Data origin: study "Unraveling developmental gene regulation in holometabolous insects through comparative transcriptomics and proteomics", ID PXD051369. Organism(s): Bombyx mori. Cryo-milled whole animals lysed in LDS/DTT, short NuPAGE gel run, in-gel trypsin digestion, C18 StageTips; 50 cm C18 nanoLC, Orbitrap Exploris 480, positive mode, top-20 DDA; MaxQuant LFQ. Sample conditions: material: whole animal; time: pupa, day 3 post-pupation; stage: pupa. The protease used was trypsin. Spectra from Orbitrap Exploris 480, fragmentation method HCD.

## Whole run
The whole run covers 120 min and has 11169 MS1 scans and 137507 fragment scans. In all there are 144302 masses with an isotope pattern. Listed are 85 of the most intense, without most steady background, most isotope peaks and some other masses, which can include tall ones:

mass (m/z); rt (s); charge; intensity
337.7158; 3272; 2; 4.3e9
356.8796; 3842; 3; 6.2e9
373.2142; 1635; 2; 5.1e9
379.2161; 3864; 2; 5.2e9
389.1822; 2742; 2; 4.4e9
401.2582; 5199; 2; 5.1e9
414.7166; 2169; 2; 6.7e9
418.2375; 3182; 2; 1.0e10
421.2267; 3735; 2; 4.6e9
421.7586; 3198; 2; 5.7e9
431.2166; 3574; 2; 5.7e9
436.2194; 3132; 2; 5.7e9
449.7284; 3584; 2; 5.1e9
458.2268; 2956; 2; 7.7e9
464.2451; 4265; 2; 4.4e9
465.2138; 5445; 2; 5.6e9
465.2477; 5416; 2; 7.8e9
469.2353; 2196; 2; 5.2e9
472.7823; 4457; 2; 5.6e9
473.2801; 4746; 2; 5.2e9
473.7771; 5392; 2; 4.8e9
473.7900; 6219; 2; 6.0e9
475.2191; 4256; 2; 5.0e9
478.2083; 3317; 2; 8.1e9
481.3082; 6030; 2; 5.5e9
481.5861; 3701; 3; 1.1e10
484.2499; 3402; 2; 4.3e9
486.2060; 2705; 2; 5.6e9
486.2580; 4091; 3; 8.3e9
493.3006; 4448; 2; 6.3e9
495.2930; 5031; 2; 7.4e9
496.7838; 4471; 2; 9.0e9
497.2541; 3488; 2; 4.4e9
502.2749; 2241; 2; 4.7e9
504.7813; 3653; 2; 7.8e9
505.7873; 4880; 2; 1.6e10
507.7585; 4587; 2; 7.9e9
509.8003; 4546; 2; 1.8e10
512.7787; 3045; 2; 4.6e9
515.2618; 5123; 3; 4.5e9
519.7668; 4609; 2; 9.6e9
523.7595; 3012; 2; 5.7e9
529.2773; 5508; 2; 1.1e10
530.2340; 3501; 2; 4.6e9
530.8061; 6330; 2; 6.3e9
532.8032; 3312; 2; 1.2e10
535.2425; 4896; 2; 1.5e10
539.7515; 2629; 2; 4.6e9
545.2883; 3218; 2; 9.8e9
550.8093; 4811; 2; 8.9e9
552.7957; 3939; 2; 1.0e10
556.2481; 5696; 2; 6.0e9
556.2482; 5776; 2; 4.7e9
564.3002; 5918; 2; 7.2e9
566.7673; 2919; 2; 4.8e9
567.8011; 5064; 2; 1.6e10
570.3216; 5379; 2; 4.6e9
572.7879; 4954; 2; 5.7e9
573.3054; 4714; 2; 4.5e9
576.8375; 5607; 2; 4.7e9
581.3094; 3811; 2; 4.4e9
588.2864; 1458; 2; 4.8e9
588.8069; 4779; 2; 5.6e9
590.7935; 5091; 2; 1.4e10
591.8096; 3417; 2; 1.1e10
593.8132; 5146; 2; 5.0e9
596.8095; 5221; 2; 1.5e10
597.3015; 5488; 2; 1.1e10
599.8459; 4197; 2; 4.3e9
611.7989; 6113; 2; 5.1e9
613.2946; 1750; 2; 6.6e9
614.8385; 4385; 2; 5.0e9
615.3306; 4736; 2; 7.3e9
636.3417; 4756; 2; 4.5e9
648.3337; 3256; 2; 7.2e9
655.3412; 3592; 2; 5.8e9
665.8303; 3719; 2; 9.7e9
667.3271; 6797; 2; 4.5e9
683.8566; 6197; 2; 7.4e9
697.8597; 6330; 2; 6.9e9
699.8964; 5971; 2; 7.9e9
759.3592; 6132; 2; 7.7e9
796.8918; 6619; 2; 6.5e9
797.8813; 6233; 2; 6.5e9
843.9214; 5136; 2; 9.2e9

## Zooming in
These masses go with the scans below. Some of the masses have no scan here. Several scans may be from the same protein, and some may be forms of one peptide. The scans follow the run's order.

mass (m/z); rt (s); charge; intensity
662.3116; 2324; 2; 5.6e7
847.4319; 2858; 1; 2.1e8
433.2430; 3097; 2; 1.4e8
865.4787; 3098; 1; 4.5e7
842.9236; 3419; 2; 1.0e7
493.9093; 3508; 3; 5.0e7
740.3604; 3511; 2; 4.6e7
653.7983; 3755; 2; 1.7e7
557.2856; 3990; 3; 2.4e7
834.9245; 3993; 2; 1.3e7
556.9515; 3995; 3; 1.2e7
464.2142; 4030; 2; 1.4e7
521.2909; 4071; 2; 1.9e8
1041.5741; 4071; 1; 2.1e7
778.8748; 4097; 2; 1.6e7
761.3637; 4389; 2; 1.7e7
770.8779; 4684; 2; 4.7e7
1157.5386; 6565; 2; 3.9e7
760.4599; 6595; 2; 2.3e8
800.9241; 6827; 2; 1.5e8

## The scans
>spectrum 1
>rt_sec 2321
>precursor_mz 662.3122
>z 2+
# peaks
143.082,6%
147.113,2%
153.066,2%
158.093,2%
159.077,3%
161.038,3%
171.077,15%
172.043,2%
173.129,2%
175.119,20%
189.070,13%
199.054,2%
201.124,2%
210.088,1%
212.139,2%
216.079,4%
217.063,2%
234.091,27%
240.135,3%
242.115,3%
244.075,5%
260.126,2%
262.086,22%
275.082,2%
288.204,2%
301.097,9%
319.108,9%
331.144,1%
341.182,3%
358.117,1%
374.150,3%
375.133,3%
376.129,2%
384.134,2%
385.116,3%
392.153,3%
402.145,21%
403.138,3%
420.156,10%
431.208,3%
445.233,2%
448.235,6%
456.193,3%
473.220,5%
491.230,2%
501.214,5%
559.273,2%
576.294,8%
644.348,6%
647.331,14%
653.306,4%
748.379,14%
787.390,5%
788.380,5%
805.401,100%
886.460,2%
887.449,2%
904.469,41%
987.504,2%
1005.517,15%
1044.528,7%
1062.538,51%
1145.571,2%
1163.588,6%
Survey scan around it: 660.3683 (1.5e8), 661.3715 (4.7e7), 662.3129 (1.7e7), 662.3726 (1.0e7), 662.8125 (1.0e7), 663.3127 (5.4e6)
Marked peaks:
- 805.401: y7
- 1062.538: y10
- 904.469: y8
- 234.091: a2
- 262.086: b2
- 402.145: b4-H2O
- 175.119: y1
- 1005.517: y9
- 748.379: y6
- 647.331: y5
- 420.156: b4
- 319.108: b3
- 301.097: b3-H2O
- 576.294: y4
- 1044.528: y10-H2O
- 1163.588: y11
- 448.235: y3
- 787.390: y7-H2O
- 244.075: b2-H2O
- 788.380: y7-NH3
- 501.214: b5-H2O
- 473.220: AQC[Carbamidomethyl]L internal
- 653.306: precursor-H2O++
- 159.077: TG internal
- 242.115: TGT-H2O internal
- 431.208: y3-NH3
- 288.204: y2
- 158.093: y1-NH3
- 173.129: TV-CO internal
- 886.460: y8-H2O
- 887.449: y8-NH3
- 1145.571: y11-H2O
- 260.126: TGT internal
- 987.504: y9-H2O
- 201.124: TV internal
Best match: C[Carbamidomethyl]TGTVGTAQC[Carbamidomethyl]LR (prob. 99%)

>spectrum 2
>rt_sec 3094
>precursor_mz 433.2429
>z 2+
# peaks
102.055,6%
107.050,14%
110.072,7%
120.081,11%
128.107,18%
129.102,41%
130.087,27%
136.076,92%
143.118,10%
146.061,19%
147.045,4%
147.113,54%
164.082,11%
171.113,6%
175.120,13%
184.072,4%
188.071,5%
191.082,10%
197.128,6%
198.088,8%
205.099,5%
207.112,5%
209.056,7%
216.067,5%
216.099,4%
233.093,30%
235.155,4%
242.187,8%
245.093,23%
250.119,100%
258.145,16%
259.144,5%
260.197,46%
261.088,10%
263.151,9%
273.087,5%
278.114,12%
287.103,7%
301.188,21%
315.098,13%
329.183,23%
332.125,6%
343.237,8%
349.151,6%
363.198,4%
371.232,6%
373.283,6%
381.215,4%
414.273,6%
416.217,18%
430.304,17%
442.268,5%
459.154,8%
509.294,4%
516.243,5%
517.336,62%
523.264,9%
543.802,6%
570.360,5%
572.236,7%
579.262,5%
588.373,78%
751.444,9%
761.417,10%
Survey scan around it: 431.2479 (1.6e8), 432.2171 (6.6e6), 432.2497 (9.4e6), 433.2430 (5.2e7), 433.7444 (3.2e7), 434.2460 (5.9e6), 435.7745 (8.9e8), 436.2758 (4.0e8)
Marked peaks:
- 250.119: a2
- 136.076: Imm-Y
- 588.373: y6
- 517.336: y5
- 147.113: y1
- 260.197: y2
- 129.102: y1-H2O
- 130.087: y1-NH3
- 329.183: ASGI internal
- 430.304: y4
- 258.145: SGI internal
- 278.114: b2
- 261.088: b2-NH3
- 143.118: GI-CO internal
- 751.444: y7
- 198.088: ASG-H2O internal
- 242.187: y2-H2O
- 332.125: b3-NH3
- 371.232: SGIL internal
- 171.113: GI internal
- 349.151: b3
- 373.283: y3
- 570.360: y6-H2O
- 216.099: ASG internal
Best match: NYASGILK (prob. 99%)

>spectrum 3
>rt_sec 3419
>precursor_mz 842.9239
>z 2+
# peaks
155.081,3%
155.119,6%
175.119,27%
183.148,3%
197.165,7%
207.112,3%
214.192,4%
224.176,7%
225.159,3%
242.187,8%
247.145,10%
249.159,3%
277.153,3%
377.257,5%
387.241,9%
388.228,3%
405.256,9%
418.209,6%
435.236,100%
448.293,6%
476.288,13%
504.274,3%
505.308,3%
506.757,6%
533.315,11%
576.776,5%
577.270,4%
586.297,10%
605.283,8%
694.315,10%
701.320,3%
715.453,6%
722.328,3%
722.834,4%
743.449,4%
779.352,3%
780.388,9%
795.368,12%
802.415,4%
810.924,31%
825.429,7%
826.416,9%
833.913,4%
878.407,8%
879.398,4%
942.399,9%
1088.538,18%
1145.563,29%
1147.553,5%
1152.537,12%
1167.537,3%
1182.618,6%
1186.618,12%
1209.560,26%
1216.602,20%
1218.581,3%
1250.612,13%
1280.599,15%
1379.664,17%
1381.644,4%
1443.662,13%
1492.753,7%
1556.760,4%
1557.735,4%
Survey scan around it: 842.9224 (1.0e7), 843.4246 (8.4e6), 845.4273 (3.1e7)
Marked peaks:
- 435.236: y3
- 810.924: precursor-CH4SO++
- 1145.563: y11-CH4SO
- 175.119: y1
- 1209.560: y11
- 1216.602: y12-CH4SO
- 1088.538: y10-CH4SO
- 1379.664: y13-CH4SO
- 1280.599: y12
- 1443.662: y13
- 476.288: b4
- 1250.612: b12
- 1152.537: y10
- 1186.618: b12-CH4SO
- 795.368: y7
- 533.315: b5
- 694.315: y6
- 942.399: y8
- 387.241: b3-H2O
- 405.256: b3
- 605.283: y11++
- 878.407: y8-CH4SO
- 242.187: b2
- 224.176: b2-H2O
- 1492.753: y14-CH4SO
- 715.453: a7
- 448.293: a4
- 418.209: y3-NH3
- 576.776: y10++
- 377.257: a3
- 214.192: a2
- 722.834: y13++ 13C
- 743.449: b7
- 833.913: precursor-H2O++
- 1556.760: y14
- 722.328: y13++
- 225.159: b2-NH3
- 388.228: b3-NH3
- 277.153: LY internal
- 249.159: LY-CO internal
- 155.081: GP internal
Best match: KLYAGPIM[Oxidation]TGSDPYR (prob. 99%)

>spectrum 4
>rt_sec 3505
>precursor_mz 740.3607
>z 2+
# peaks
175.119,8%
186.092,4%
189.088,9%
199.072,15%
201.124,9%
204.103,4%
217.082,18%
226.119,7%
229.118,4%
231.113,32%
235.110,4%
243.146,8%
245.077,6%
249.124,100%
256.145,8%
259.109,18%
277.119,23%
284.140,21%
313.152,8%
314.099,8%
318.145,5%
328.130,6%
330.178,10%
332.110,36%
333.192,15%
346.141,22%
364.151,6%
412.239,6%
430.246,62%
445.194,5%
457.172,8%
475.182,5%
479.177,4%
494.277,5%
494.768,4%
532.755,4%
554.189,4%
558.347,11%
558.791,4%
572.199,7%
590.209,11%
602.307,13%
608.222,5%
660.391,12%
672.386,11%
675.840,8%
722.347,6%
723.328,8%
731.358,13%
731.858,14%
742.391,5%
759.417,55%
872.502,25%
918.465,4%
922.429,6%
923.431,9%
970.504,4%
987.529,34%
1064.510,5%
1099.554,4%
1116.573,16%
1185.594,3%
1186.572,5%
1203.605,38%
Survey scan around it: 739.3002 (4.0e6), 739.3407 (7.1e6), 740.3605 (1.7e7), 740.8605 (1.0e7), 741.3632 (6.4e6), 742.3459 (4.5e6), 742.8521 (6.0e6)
Marked peaks:
- 249.124: a2
- 430.246: y3
- 759.417: y6
- 1203.605: y10
- 332.110: SED internal
- 987.529: y8
- 872.502: y7
- 277.119: b2
- 346.141: b3-H2O
- 284.140: PW internal
- 217.082: SE internal
- 259.109: b2-H2O
- 1116.573: y9
- 333.192: y2
- 199.072: SE-H2O internal
- 731.858: precursor-H2O++ 13C
- 602.307: y10++
- 731.358: precursor-H2O++
- 590.209: b5-H2O
- 558.347: y4
- 672.386: y5
- 330.178: SNK internal
- 189.088: SE-CO internal
- 201.124: IS internal
- 314.099: SED-H2O internal
- 675.840: y11++
- 256.145: PW-CO internal
- 243.146: NK internal
- 364.151: b3
- 245.077: ED internal
- 412.239: y3-H2O
- 475.182: b4-H2O
- 608.222: b5
- 742.391: y6-NH3
- 445.194: SEDI internal
- 1186.572: y10-NH3
- 229.118: DI internal
- 558.791: y9++
- 970.504: y8-NH3
- 479.177: FSED internal
- 1099.554: y9-NH3
- 235.110: FS internal
- 1185.594: y10-H2O
Best match: EFSEDISNKPWK (prob. 99%)

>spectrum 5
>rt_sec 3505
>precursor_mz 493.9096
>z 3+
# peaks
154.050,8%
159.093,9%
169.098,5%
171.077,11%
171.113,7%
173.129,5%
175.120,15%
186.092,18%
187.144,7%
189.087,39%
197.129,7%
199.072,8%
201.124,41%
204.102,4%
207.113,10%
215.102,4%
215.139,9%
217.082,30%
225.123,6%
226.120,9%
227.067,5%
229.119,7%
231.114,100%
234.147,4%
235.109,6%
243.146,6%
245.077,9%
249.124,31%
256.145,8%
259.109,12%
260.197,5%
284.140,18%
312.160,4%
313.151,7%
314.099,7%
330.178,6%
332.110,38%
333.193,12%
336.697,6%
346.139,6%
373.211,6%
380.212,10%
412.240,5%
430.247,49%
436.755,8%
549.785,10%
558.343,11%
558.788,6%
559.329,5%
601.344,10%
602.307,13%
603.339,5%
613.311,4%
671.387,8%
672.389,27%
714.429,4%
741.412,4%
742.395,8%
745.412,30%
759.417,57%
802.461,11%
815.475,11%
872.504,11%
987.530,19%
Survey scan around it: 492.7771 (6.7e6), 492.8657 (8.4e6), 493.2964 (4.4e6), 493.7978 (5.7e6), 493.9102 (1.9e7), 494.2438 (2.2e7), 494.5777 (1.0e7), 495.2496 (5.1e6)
The same neutral mass as scan 4, at another charge and at about the same time. Shared peaks include scan 4's y3, y4, y5, y6, y7, y8, y9++ and y10++.
Marked peaks:
- 759.417: y6
- 430.247: y3
- 332.110: SED internal
- 249.124: a2
- 672.389: y5
- 987.530: y8
- 602.307: y10++
- 333.193: y2
- 259.109: b2-H2O
- 558.343: y4
- 872.504: y7
- 207.113: y3-NH3++
- 380.212: y6++
- 549.785: y9-H2O++
- 159.093: Imm-W
- 436.755: y7++
- 742.395: y6-NH3
- 314.099: SED-H2O internal
- 330.178: SNK internal
- 346.139: b3-H2O
- 558.788: y9++
- 336.697: y5++
- 741.412: y6-H2O
Best match: EFSEDISNKPWK (prob. 99%)

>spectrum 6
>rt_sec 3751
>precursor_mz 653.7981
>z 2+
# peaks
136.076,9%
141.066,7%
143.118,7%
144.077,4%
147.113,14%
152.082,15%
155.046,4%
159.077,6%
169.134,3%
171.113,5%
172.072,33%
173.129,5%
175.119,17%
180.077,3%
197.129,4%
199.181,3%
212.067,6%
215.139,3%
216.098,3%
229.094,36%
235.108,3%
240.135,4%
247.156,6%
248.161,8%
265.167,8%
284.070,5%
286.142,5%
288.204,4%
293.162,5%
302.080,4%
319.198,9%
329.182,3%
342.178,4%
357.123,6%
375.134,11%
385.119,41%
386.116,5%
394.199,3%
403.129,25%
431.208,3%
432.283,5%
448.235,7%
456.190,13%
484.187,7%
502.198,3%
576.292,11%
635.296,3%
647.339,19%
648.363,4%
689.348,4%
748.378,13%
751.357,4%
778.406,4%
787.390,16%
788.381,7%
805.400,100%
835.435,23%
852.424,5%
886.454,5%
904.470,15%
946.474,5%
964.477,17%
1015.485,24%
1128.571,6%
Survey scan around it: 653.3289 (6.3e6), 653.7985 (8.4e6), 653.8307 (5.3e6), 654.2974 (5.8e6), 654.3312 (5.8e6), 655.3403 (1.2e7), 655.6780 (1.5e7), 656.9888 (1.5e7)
Against scan 1, the neutral mass is about 17.03 Da lighter. Shared peaks include that scan's y1, y2, y3, y4, y6, y7 and y8. Shifted by that mass: scan 1's b3 to 302.080, b4 to 403.129.
Marked peaks:
- 805.400: y7
- 385.119: b4-H2O
- 403.129: b4
- 175.119: y1
- 787.390: y7-H2O
- 904.470: y8
- 748.378: y6
- 375.134: a4
- 576.292: y4
- 788.381: y7-NH3
- 484.187: b5-H2O
- 141.066: TG-H2O internal
- 448.235: y3
- 159.077: TG internal
- 284.070: b3-H2O
- 886.454: y8-H2O
- 288.204: y2
- 302.080: b3
- 329.182: VGTA internal
- 502.198: b5
- 431.208: y3-NH3
- 394.199: y7-H2O++
Best match: C[Pyro-carbamidomethyl]TGTVGTAQC[Carbamidomethyl]LR (prob. 70%)

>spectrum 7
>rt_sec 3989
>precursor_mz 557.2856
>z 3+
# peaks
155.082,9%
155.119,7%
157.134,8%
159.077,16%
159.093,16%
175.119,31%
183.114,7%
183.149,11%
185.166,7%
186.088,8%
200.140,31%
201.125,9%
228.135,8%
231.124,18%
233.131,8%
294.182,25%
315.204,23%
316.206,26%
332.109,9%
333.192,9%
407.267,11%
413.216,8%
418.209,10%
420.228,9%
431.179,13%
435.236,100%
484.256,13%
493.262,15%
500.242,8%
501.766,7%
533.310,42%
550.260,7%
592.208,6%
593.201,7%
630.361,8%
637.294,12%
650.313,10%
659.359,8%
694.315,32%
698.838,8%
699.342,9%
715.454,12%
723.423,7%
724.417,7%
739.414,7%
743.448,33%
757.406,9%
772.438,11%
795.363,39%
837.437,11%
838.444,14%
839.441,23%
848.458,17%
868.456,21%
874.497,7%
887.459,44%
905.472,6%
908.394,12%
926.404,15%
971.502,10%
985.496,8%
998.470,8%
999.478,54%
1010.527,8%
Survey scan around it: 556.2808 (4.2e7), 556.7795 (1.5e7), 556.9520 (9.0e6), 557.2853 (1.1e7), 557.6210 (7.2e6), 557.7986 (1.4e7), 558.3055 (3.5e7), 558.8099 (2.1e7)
Marked peaks:
- 435.236: y3
- 533.310: b5
- 795.363: y7
- 743.448: b7
- 694.315: y6
- 175.119: y1
- 926.404: y8
- 715.454: a7
- 908.394: y8-H2O
- 637.294: y5
- 418.209: y3-NH3
- 630.361: b6
- 874.497: b8
- 550.260: y4
Best match: KLYAGPIMTGSDPYR picked at isotope +1 (prob. 99%)

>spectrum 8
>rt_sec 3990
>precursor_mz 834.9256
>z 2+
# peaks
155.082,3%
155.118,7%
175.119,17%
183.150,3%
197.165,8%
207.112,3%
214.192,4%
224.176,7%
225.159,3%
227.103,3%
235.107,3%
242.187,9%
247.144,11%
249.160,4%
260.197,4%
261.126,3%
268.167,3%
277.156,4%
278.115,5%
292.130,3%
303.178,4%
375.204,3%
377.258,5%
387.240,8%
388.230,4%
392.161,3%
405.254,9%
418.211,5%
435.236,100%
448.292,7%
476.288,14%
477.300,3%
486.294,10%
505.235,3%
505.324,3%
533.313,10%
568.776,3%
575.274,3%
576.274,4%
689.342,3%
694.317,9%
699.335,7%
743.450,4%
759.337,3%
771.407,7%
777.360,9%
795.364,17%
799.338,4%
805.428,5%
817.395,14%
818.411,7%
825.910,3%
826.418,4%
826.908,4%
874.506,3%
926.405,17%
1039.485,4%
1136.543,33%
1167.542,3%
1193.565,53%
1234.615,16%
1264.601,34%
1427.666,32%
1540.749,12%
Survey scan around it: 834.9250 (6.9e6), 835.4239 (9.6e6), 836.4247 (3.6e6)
Compared with scan 3, the neutral mass is about 16.00 Da lighter. Shared peaks include scan 3's b3, b4, b5, b7, y1, y3, y6 and y7. Moved by the same mass, divided by the ion's charge: scan 3's b12 to 1234.615, y8 to 926.405, y10 to 1136.543, y10++ to 568.776, y11 to 1193.565.
Marked peaks:
- 435.236: y3
- 1193.565: y11
- 1264.601: y12
- 1136.543: y10
- 1427.666: y13
- 926.405: y8
- 795.364: y7
- 175.119: y1
- 1234.615: b12
- 476.288: b4
- 1540.749: y14
- 533.313: b5
- 405.254: b3
- 242.187: b2
- 694.317: y6
- 777.360: y7-H2O
- 387.240: b3-H2O
- 224.176: b2-H2O
- 448.292: a4
- 418.211: y3-NH3
- 377.258: a3
- 214.192: a2
- 277.156: LY internal
- 1039.485: y9
- 249.160: LY-CO internal
- 743.450: b7
- 826.418: precursor-NH3++
- 568.776: y10++
- 207.112: YA-CO internal
- 225.159: b2-NH3
- 261.126: PY internal
- 235.107: YA internal
- 155.082: GP internal
- 268.167: GPI internal
- 292.130: YAG internal
Best match: KLYAGPIMTGSDPYR (prob. 99%)

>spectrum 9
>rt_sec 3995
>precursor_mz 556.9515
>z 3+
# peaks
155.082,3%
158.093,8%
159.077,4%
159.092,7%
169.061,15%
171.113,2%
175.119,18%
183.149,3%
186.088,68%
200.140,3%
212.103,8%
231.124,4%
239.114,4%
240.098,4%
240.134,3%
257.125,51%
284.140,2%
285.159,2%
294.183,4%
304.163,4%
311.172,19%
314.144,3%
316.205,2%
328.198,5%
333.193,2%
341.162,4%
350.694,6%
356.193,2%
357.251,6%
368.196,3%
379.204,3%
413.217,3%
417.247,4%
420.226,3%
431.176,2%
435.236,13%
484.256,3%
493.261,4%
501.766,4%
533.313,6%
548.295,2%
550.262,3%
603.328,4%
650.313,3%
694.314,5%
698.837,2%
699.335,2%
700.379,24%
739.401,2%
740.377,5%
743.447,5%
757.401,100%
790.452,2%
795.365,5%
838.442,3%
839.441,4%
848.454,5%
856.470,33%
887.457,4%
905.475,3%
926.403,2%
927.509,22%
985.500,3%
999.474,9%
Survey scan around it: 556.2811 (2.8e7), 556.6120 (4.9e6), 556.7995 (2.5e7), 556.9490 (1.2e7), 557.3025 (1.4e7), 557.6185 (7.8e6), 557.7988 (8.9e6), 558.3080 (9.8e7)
The same neutral mass as scan 8, in a different charge state and at about the same time. The peaks in common include scan 8's b5, b7, y1, y3, y6, y7 and y8.
Marked peaks:
- 856.470: b8-H2O
- 175.119: y1
- 435.236: y3
- 158.093: y1-NH3
- 533.313: b5
- 795.365: y7
- 743.447: b7
- 694.314: y6
- 550.262: y4
- 926.403: y8
Best match: KLYAGPIMTGSDPYR (prob. 99%)

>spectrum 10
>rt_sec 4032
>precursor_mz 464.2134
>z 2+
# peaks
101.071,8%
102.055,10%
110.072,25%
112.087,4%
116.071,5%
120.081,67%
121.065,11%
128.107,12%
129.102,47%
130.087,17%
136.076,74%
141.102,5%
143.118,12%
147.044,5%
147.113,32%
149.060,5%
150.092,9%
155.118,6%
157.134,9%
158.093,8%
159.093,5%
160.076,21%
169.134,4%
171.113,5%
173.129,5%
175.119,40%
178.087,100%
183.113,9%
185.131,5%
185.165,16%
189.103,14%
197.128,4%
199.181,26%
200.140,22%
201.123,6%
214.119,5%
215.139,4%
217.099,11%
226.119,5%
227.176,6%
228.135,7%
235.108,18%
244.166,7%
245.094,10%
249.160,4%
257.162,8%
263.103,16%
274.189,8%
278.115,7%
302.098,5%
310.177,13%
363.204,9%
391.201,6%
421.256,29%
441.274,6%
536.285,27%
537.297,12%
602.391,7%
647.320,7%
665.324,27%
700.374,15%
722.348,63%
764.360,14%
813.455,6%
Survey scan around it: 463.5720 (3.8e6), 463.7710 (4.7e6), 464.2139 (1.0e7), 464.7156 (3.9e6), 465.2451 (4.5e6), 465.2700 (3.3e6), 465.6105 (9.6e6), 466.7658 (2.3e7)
Marked peaks:
- 178.087: a1
- 136.076: Imm-Y
- 120.081: Imm-F
- 722.348: y6
- 175.119: y1
- 421.256: y3
- 665.324: y5
- 536.285: y4
- 235.108: a2
- 263.103: b2
- 102.055: Imm-E
- 245.094: b2-H2O
- 158.093: y1-NH3
- 274.189: y2
- 257.162: y2-NH3
- 647.320: y5-H2O
- 302.098: GED internal
- 112.087: Imm-R-NH3
Best match: [Acetyl]-YGEDFVR (prob. 80%)

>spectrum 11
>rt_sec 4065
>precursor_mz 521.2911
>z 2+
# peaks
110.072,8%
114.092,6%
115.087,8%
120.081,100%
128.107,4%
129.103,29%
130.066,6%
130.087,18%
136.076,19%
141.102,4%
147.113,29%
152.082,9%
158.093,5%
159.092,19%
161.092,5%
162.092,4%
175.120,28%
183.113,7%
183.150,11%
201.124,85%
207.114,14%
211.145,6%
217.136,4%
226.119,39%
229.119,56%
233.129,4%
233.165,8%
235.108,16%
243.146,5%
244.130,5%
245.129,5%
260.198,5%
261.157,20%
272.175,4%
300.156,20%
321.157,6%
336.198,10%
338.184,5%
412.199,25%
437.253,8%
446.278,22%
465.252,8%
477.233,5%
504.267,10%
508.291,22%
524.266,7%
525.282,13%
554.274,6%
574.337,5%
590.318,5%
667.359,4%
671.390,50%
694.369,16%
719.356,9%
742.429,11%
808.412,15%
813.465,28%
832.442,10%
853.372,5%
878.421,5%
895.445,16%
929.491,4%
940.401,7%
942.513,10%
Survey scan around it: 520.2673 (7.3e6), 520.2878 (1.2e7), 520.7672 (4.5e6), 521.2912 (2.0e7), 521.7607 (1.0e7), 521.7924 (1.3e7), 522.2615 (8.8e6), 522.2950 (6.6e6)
Marked peaks:
- 201.124: a2
- 229.119: b2
- 671.390: y5
- 129.103: y1-H2O
- 147.113: y1
- 813.465: y7
- 412.199: PQW internal
- 446.278: y3
- 300.156: b3
- 159.092: Imm-W
- 130.087: y1-NH3
- 525.282: PQWL internal
- 742.429: y6
- 336.198: y5++
- 942.513: y8
- 260.198: y2
- 574.337: y4
Best match: VEAAPQWLK (prob. 99%)

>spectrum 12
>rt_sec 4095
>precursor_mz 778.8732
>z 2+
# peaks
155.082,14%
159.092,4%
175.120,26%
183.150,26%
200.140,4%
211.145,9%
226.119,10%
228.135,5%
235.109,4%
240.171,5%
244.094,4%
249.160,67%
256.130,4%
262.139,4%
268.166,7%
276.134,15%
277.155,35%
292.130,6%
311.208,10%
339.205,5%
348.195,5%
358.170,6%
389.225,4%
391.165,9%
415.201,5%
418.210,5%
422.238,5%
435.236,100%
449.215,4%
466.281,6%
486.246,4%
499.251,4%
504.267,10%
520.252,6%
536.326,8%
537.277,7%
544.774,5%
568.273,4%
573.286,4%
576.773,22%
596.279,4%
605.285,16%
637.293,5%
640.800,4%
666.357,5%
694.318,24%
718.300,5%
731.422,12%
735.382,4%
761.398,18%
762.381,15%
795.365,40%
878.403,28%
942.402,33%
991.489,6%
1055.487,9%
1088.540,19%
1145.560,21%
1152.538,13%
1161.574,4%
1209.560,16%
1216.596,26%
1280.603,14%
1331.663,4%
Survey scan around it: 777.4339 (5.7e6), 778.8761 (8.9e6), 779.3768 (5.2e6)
Relative to scan 3, the neutral mass is about 128.10 Da lighter. Shared peaks include that scan's y6, y7, y8, y10, y10++, y11, y11++ and y12. Shifted by that mass: that scan's b3 to 277.155 (b2 here), b4 to 348.195 (b3 here).
Marked peaks:
- 435.236: y3
- 249.160: a2
- 795.365: y7
- 277.155: b2
- 942.402: y8
- 878.403: y8-CH4SO
- 1216.596: y12-CH4SO
- 183.150: PI-CO internal
- 175.120: y1
- 694.318: y6
- 576.773: y10++
- 1145.560: y11-CH4SO
- 1088.540: y10-CH4SO
- 605.285: y11++
- 1209.560: y11
- 762.381: b7
- 1280.603: y12
- 155.082: GP internal
- 1152.538: y10
- 226.119: AGP internal
- 1055.487: y9
- 211.145: PI internal
- 268.166: GPI internal
- 991.489: y9-CH4SO
- 292.130: YAG internal
- 348.195: b3
- 637.293: y5
- 544.774: y10-CH4SO++
- 339.205: AGPI internal
- 418.210: y3-NH3
- 415.201: GPIM[Oxidation] internal
- 235.109: YA internal
- 640.800: y12++
- 573.286: y11-CH4SO++
- 596.279: y11-H2O++
Best match: LYAGPIM[Oxidation]TGSDPYR (prob. 99%)

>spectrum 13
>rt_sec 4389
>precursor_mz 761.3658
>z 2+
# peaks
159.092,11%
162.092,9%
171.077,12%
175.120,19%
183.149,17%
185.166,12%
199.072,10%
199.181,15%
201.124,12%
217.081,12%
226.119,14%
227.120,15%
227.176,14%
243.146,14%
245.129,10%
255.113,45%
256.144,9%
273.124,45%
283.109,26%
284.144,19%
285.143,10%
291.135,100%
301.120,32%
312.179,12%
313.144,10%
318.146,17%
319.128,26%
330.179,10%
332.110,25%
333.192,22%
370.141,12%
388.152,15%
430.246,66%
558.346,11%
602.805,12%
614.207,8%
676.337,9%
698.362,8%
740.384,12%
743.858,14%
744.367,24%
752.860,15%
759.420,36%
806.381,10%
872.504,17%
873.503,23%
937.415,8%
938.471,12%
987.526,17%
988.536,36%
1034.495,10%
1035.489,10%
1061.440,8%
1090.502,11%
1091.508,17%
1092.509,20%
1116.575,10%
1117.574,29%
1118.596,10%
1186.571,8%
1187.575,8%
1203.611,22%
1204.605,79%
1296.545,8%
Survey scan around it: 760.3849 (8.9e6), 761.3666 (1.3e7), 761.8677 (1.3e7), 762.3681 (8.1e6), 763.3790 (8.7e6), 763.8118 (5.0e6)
Compared with scan 5, this peptide measures about 42.01 Da heavier. Shared peaks include scan 5's y2, y3, y4, y6, y7 and y8.
Marked peaks:
- 291.135: a2
- 430.246: y3
- 759.420: y6
- 301.120: b2-H2O
- 319.128: b2
- 332.110: SED internal
- 333.192: y2
- 1203.611: y10
- 1092.509: b9
- 987.526: y8
- 872.504: y7
- 388.152: b3-H2O
- 752.860: precursor-NH3++
- 159.092: Imm-W
- 558.346: y4
- 1116.575: y9
- 330.179: SNK internal
- 1187.575: y10-NH3 13C
- 1186.571: y10-NH3
Best match: [Acetyl]-EFSEDISNKPWK (prob. 65%)

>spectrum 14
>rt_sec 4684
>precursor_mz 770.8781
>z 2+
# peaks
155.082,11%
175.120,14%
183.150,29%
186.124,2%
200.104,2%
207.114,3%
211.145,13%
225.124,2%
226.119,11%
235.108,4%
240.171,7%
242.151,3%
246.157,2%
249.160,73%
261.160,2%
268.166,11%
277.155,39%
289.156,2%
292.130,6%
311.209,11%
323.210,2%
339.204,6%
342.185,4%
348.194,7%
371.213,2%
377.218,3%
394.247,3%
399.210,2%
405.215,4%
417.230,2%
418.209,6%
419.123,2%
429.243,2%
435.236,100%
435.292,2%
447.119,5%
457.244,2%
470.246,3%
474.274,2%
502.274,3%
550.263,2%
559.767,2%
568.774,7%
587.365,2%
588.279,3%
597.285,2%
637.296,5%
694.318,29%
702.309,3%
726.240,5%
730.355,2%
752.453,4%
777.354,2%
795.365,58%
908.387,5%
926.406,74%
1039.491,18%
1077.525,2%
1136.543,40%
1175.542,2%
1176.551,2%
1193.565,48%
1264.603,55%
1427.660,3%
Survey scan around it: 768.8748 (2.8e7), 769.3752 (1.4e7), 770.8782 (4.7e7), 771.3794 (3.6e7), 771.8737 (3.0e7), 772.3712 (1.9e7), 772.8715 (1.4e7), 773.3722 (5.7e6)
Against scan 12, this peptide measures about 15.99 Da lighter. Recurring here: scan 12's b2, b3, y1, y3, y5, y6 and y7. Shifted by that mass, divided by the ion's charge: that scan's y8 to 926.406, y9 to 1039.491, y10 to 1136.543, y10++ to 568.774, y11 to 1193.565.
Marked peaks:
- 435.236: y3
- 926.406: y8
- 249.160: a2
- 795.365: y7
- 1264.603: y12
- 1193.565: y11
- 1136.543: y10
- 277.155: b2
- 183.150: PI-CO internal
- 694.318: y6
- 1039.491: y9
- 175.120: y1
- 211.145: PI internal
- 155.082: GP internal
- 268.166: GPI internal
- 226.119: AGP internal
- 568.774: y10++
- 348.194: b3
- 339.204: AGPI internal
- 292.130: YAG internal
- 418.209: y3-NH3
- 637.296: y5
- 908.387: y8-H2O
- 405.215: b4
- 235.108: YA internal
- 342.185: PIM internal
- 377.218: a4
- 1427.660: y13
- 207.114: YA-CO internal
- 588.279: y11-H2O++
- 399.210: GPIM internal
- 597.285: y11++
- 550.263: y4
- 559.767: y10-H2O++
- 777.354: y7-H2O
Best match: LYAGPIMTGSDPYR (prob. 99%)

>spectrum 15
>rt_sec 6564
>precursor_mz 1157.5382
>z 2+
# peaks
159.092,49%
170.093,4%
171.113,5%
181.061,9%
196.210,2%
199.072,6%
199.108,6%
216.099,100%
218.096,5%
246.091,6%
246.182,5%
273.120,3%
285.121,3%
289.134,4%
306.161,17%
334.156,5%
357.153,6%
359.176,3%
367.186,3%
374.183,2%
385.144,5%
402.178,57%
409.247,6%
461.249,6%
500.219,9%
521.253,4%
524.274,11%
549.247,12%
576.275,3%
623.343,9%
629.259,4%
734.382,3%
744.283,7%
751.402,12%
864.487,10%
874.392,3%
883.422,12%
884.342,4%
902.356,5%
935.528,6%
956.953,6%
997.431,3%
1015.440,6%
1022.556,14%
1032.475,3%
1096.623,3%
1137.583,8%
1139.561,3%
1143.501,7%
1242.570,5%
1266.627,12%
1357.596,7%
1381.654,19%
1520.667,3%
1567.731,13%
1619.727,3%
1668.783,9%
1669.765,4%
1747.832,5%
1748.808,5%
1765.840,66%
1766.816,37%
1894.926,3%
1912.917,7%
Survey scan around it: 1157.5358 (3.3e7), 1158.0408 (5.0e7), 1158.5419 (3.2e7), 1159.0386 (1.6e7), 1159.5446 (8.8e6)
Marked peaks:
- 216.099: b2
- 1765.840: y15
- 402.178: b3
- 159.092: Imm-W
- 1381.654: y12
- 306.161: WF-CO internal
- 1022.556: y9
- 1567.731: y13
- 883.422: y15++
- 751.402: y6
- 1266.627: y11
- 549.247: b4
- 524.274: y4
- 864.487: y7
- 623.343: y5
- 1668.783: y14
- 500.219: PTWD internal
- 1137.583: y10
- 1912.917: y16
- 744.283: PTWDED internal
- 935.528: y8
- 409.247: y3
- 956.953: y16++
- 199.108: PT internal
- 199.072: b2-NH3
- 1747.832: y15-H2O
- 171.113: PT-CO internal
- 334.156: WF internal
- 246.182: y2
- 1748.808: y15-NH3
- 629.259: PTWDE internal
- 521.253: a4
- 734.382: y6-NH3
- 374.183: a3
Best match: SQWFPTWDEDSALQVDYVK (prob. 99%)

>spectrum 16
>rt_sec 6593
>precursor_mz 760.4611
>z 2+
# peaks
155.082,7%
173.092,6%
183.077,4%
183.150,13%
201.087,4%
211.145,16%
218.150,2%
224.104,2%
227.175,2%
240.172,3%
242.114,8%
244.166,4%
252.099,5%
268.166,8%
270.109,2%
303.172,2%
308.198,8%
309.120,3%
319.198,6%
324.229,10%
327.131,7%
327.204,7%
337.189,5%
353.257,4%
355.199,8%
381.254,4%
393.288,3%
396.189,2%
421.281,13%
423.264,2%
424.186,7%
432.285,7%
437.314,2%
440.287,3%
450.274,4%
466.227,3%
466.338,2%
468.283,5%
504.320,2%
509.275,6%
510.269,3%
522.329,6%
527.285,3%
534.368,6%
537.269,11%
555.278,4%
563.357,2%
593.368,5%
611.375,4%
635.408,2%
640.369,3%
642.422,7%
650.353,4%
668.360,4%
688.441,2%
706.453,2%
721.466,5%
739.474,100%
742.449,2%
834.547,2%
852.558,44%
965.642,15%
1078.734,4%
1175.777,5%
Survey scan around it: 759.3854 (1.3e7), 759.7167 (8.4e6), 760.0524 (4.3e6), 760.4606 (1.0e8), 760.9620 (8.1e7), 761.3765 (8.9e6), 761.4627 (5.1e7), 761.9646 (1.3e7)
Marked peaks:
- 739.474: y7
- 852.558: y8
- 211.145: PL internal
- 965.642: y9
- 421.281: ILPP internal
- 183.150: PL-CO internal
- 537.269: b6-H2O
- 324.229: PLI internal
- 308.198: LPP internal
- 242.114: SGP internal
- 268.166: GPL internal
- 355.199: SGPL internal
- 642.422: y6
- 327.131: b4-H2O
- 432.285: y4
- 424.186: b5-H2O
- 155.082: GP internal
- 534.368: PLILP internal
- 319.198: y3
- 173.092: a2
- 522.329: PPIIT internal
- 593.368: PPIITA internal
- 1175.777: y11
- 721.466: y7-H2O
- 650.353: b7-H2O
- 555.278: b6
- 1078.734: y10
- 183.077: b2-H2O
- 668.360: b7
- 201.087: b2
- 640.369: a7
- 527.285: a6
- 270.109: b3-H2O
- 834.547: y8-H2O
- 437.314: PLIL internal
- 224.104: SGP-H2O internal
- 218.150: y2
- 227.175: LI internal
Best match: EASGPLILPPIITAK (prob. 99%)

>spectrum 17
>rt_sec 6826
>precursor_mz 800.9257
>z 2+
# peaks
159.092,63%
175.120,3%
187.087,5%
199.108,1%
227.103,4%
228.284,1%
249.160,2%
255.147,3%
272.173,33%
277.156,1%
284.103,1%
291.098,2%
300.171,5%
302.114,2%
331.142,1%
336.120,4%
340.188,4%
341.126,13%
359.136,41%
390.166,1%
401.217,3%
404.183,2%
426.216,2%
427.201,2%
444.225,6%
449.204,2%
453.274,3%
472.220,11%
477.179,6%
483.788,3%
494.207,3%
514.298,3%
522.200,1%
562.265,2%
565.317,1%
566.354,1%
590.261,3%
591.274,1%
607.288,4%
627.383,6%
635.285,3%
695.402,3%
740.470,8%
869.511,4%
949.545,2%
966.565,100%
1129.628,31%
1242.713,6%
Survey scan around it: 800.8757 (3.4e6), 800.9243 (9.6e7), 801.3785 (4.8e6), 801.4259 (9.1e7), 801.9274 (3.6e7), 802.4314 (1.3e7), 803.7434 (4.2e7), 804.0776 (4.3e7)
Marked peaks:
- 966.565: y8
- 159.092: Imm-W
- 359.136: b3
- 272.173: y2
- 1129.628: y9
- 341.126: b3-H2O
- 472.220: b4
- 740.470: y6
- 1242.713: y10
- 627.383: y5
- 444.225: a4
- 300.171: WL internal
- 340.188: PEI internal
- 227.103: PE internal
- 607.288: a5
- 869.511: y7
- 635.285: b5
- 255.147: y2-NH3
- 514.298: y4
- 453.274: PEIL internal
- 695.402: PEILLE internal
- 483.788: y8++
- 401.217: y3
- 175.120: y1
- 249.160: LY-CO internal
- 302.114: DW internal
- 949.545: y8-NH3
- 199.108: PE-CO internal
- 331.142: a3
- 390.166: YPE internal
- 566.354: PEILL internal
- 565.317: y9++
- 277.156: LY internal
Best match: GDWLYPEILLEPR (prob. 99%)

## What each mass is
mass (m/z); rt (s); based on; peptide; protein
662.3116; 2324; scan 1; C[Carbamidomethyl]TGTVGTAQC[Carbamidomethyl]LR; Beta-1,3-glucan-binding protein (Q9NL89)
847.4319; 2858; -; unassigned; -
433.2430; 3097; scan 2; NYASGILK; Beta-1,3-glucan-binding protein (Q9NL89)
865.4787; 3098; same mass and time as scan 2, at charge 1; NYASGILK; Beta-1,3-glucan-binding protein (Q9NL89)
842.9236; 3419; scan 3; KLYAGPIM[Oxidation]TGSDPYR; Beta-1,3-glucan-binding protein (Q9NL89)
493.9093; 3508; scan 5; EFSEDISNKPWK; Beta-1,3-glucan-binding protein (Q9NL89)
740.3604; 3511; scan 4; EFSEDISNKPWK; Beta-1,3-glucan-binding protein (Q9NL89)
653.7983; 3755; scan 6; C[Pyro-carbamidomethyl]TGTVGTAQC[Carbamidomethyl]LR (uncertain); Beta-1,3-glucan-binding protein (Q9NL89), if the peptide is right
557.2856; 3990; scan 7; KLYAGPIMTGSDPYR picked at isotope +1; Beta-1,3-glucan-binding protein (Q9NL89)
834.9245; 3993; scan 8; KLYAGPIMTGSDPYR; Beta-1,3-glucan-binding protein (Q9NL89)
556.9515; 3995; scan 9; KLYAGPIMTGSDPYR; Beta-1,3-glucan-binding protein (Q9NL89)
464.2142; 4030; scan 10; [Acetyl]-YGEDFVR (uncertain); Beta-1,3-glucan-binding protein (Q9NL89), if the peptide is right
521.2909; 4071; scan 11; VEAAPQWLK; Beta-1,3-glucan-binding protein (Q9NL89)
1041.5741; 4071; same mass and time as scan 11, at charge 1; VEAAPQWLK; Beta-1,3-glucan-binding protein (Q9NL89)
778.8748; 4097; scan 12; LYAGPIM[Oxidation]TGSDPYR; Beta-1,3-glucan-binding protein (Q9NL89)
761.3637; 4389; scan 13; [Acetyl]-EFSEDISNKPWK (uncertain); Beta-1,3-glucan-binding protein (Q9NL89), if the peptide is right
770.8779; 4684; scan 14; LYAGPIMTGSDPYR; Beta-1,3-glucan-binding protein (Q9NL89)
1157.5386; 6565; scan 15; SQWFPTWDEDSALQVDYVK; Beta-1,3-glucan-binding protein (Q9NL89)
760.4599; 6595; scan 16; EASGPLILPPIITAK; Beta-1,3-glucan-binding protein (Q9NL89)
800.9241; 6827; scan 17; GDWLYPEILLEPR; Beta-1,3-glucan-binding protein (Q9NL89)

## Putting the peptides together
- Scans 1, 2, 3, 4, 5, 7, 8, 9, 11, 12, 14, 15, 16 and 17: 9 peptides of Beta-1,3-glucan-binding protein (Q9NL89). These scans cover residues 256-282, 305-317, 325-332, 345-359, 415-423, 447-458 and 473-491 of its 495 residues. Scans 6, 10 and 13 may belong here too.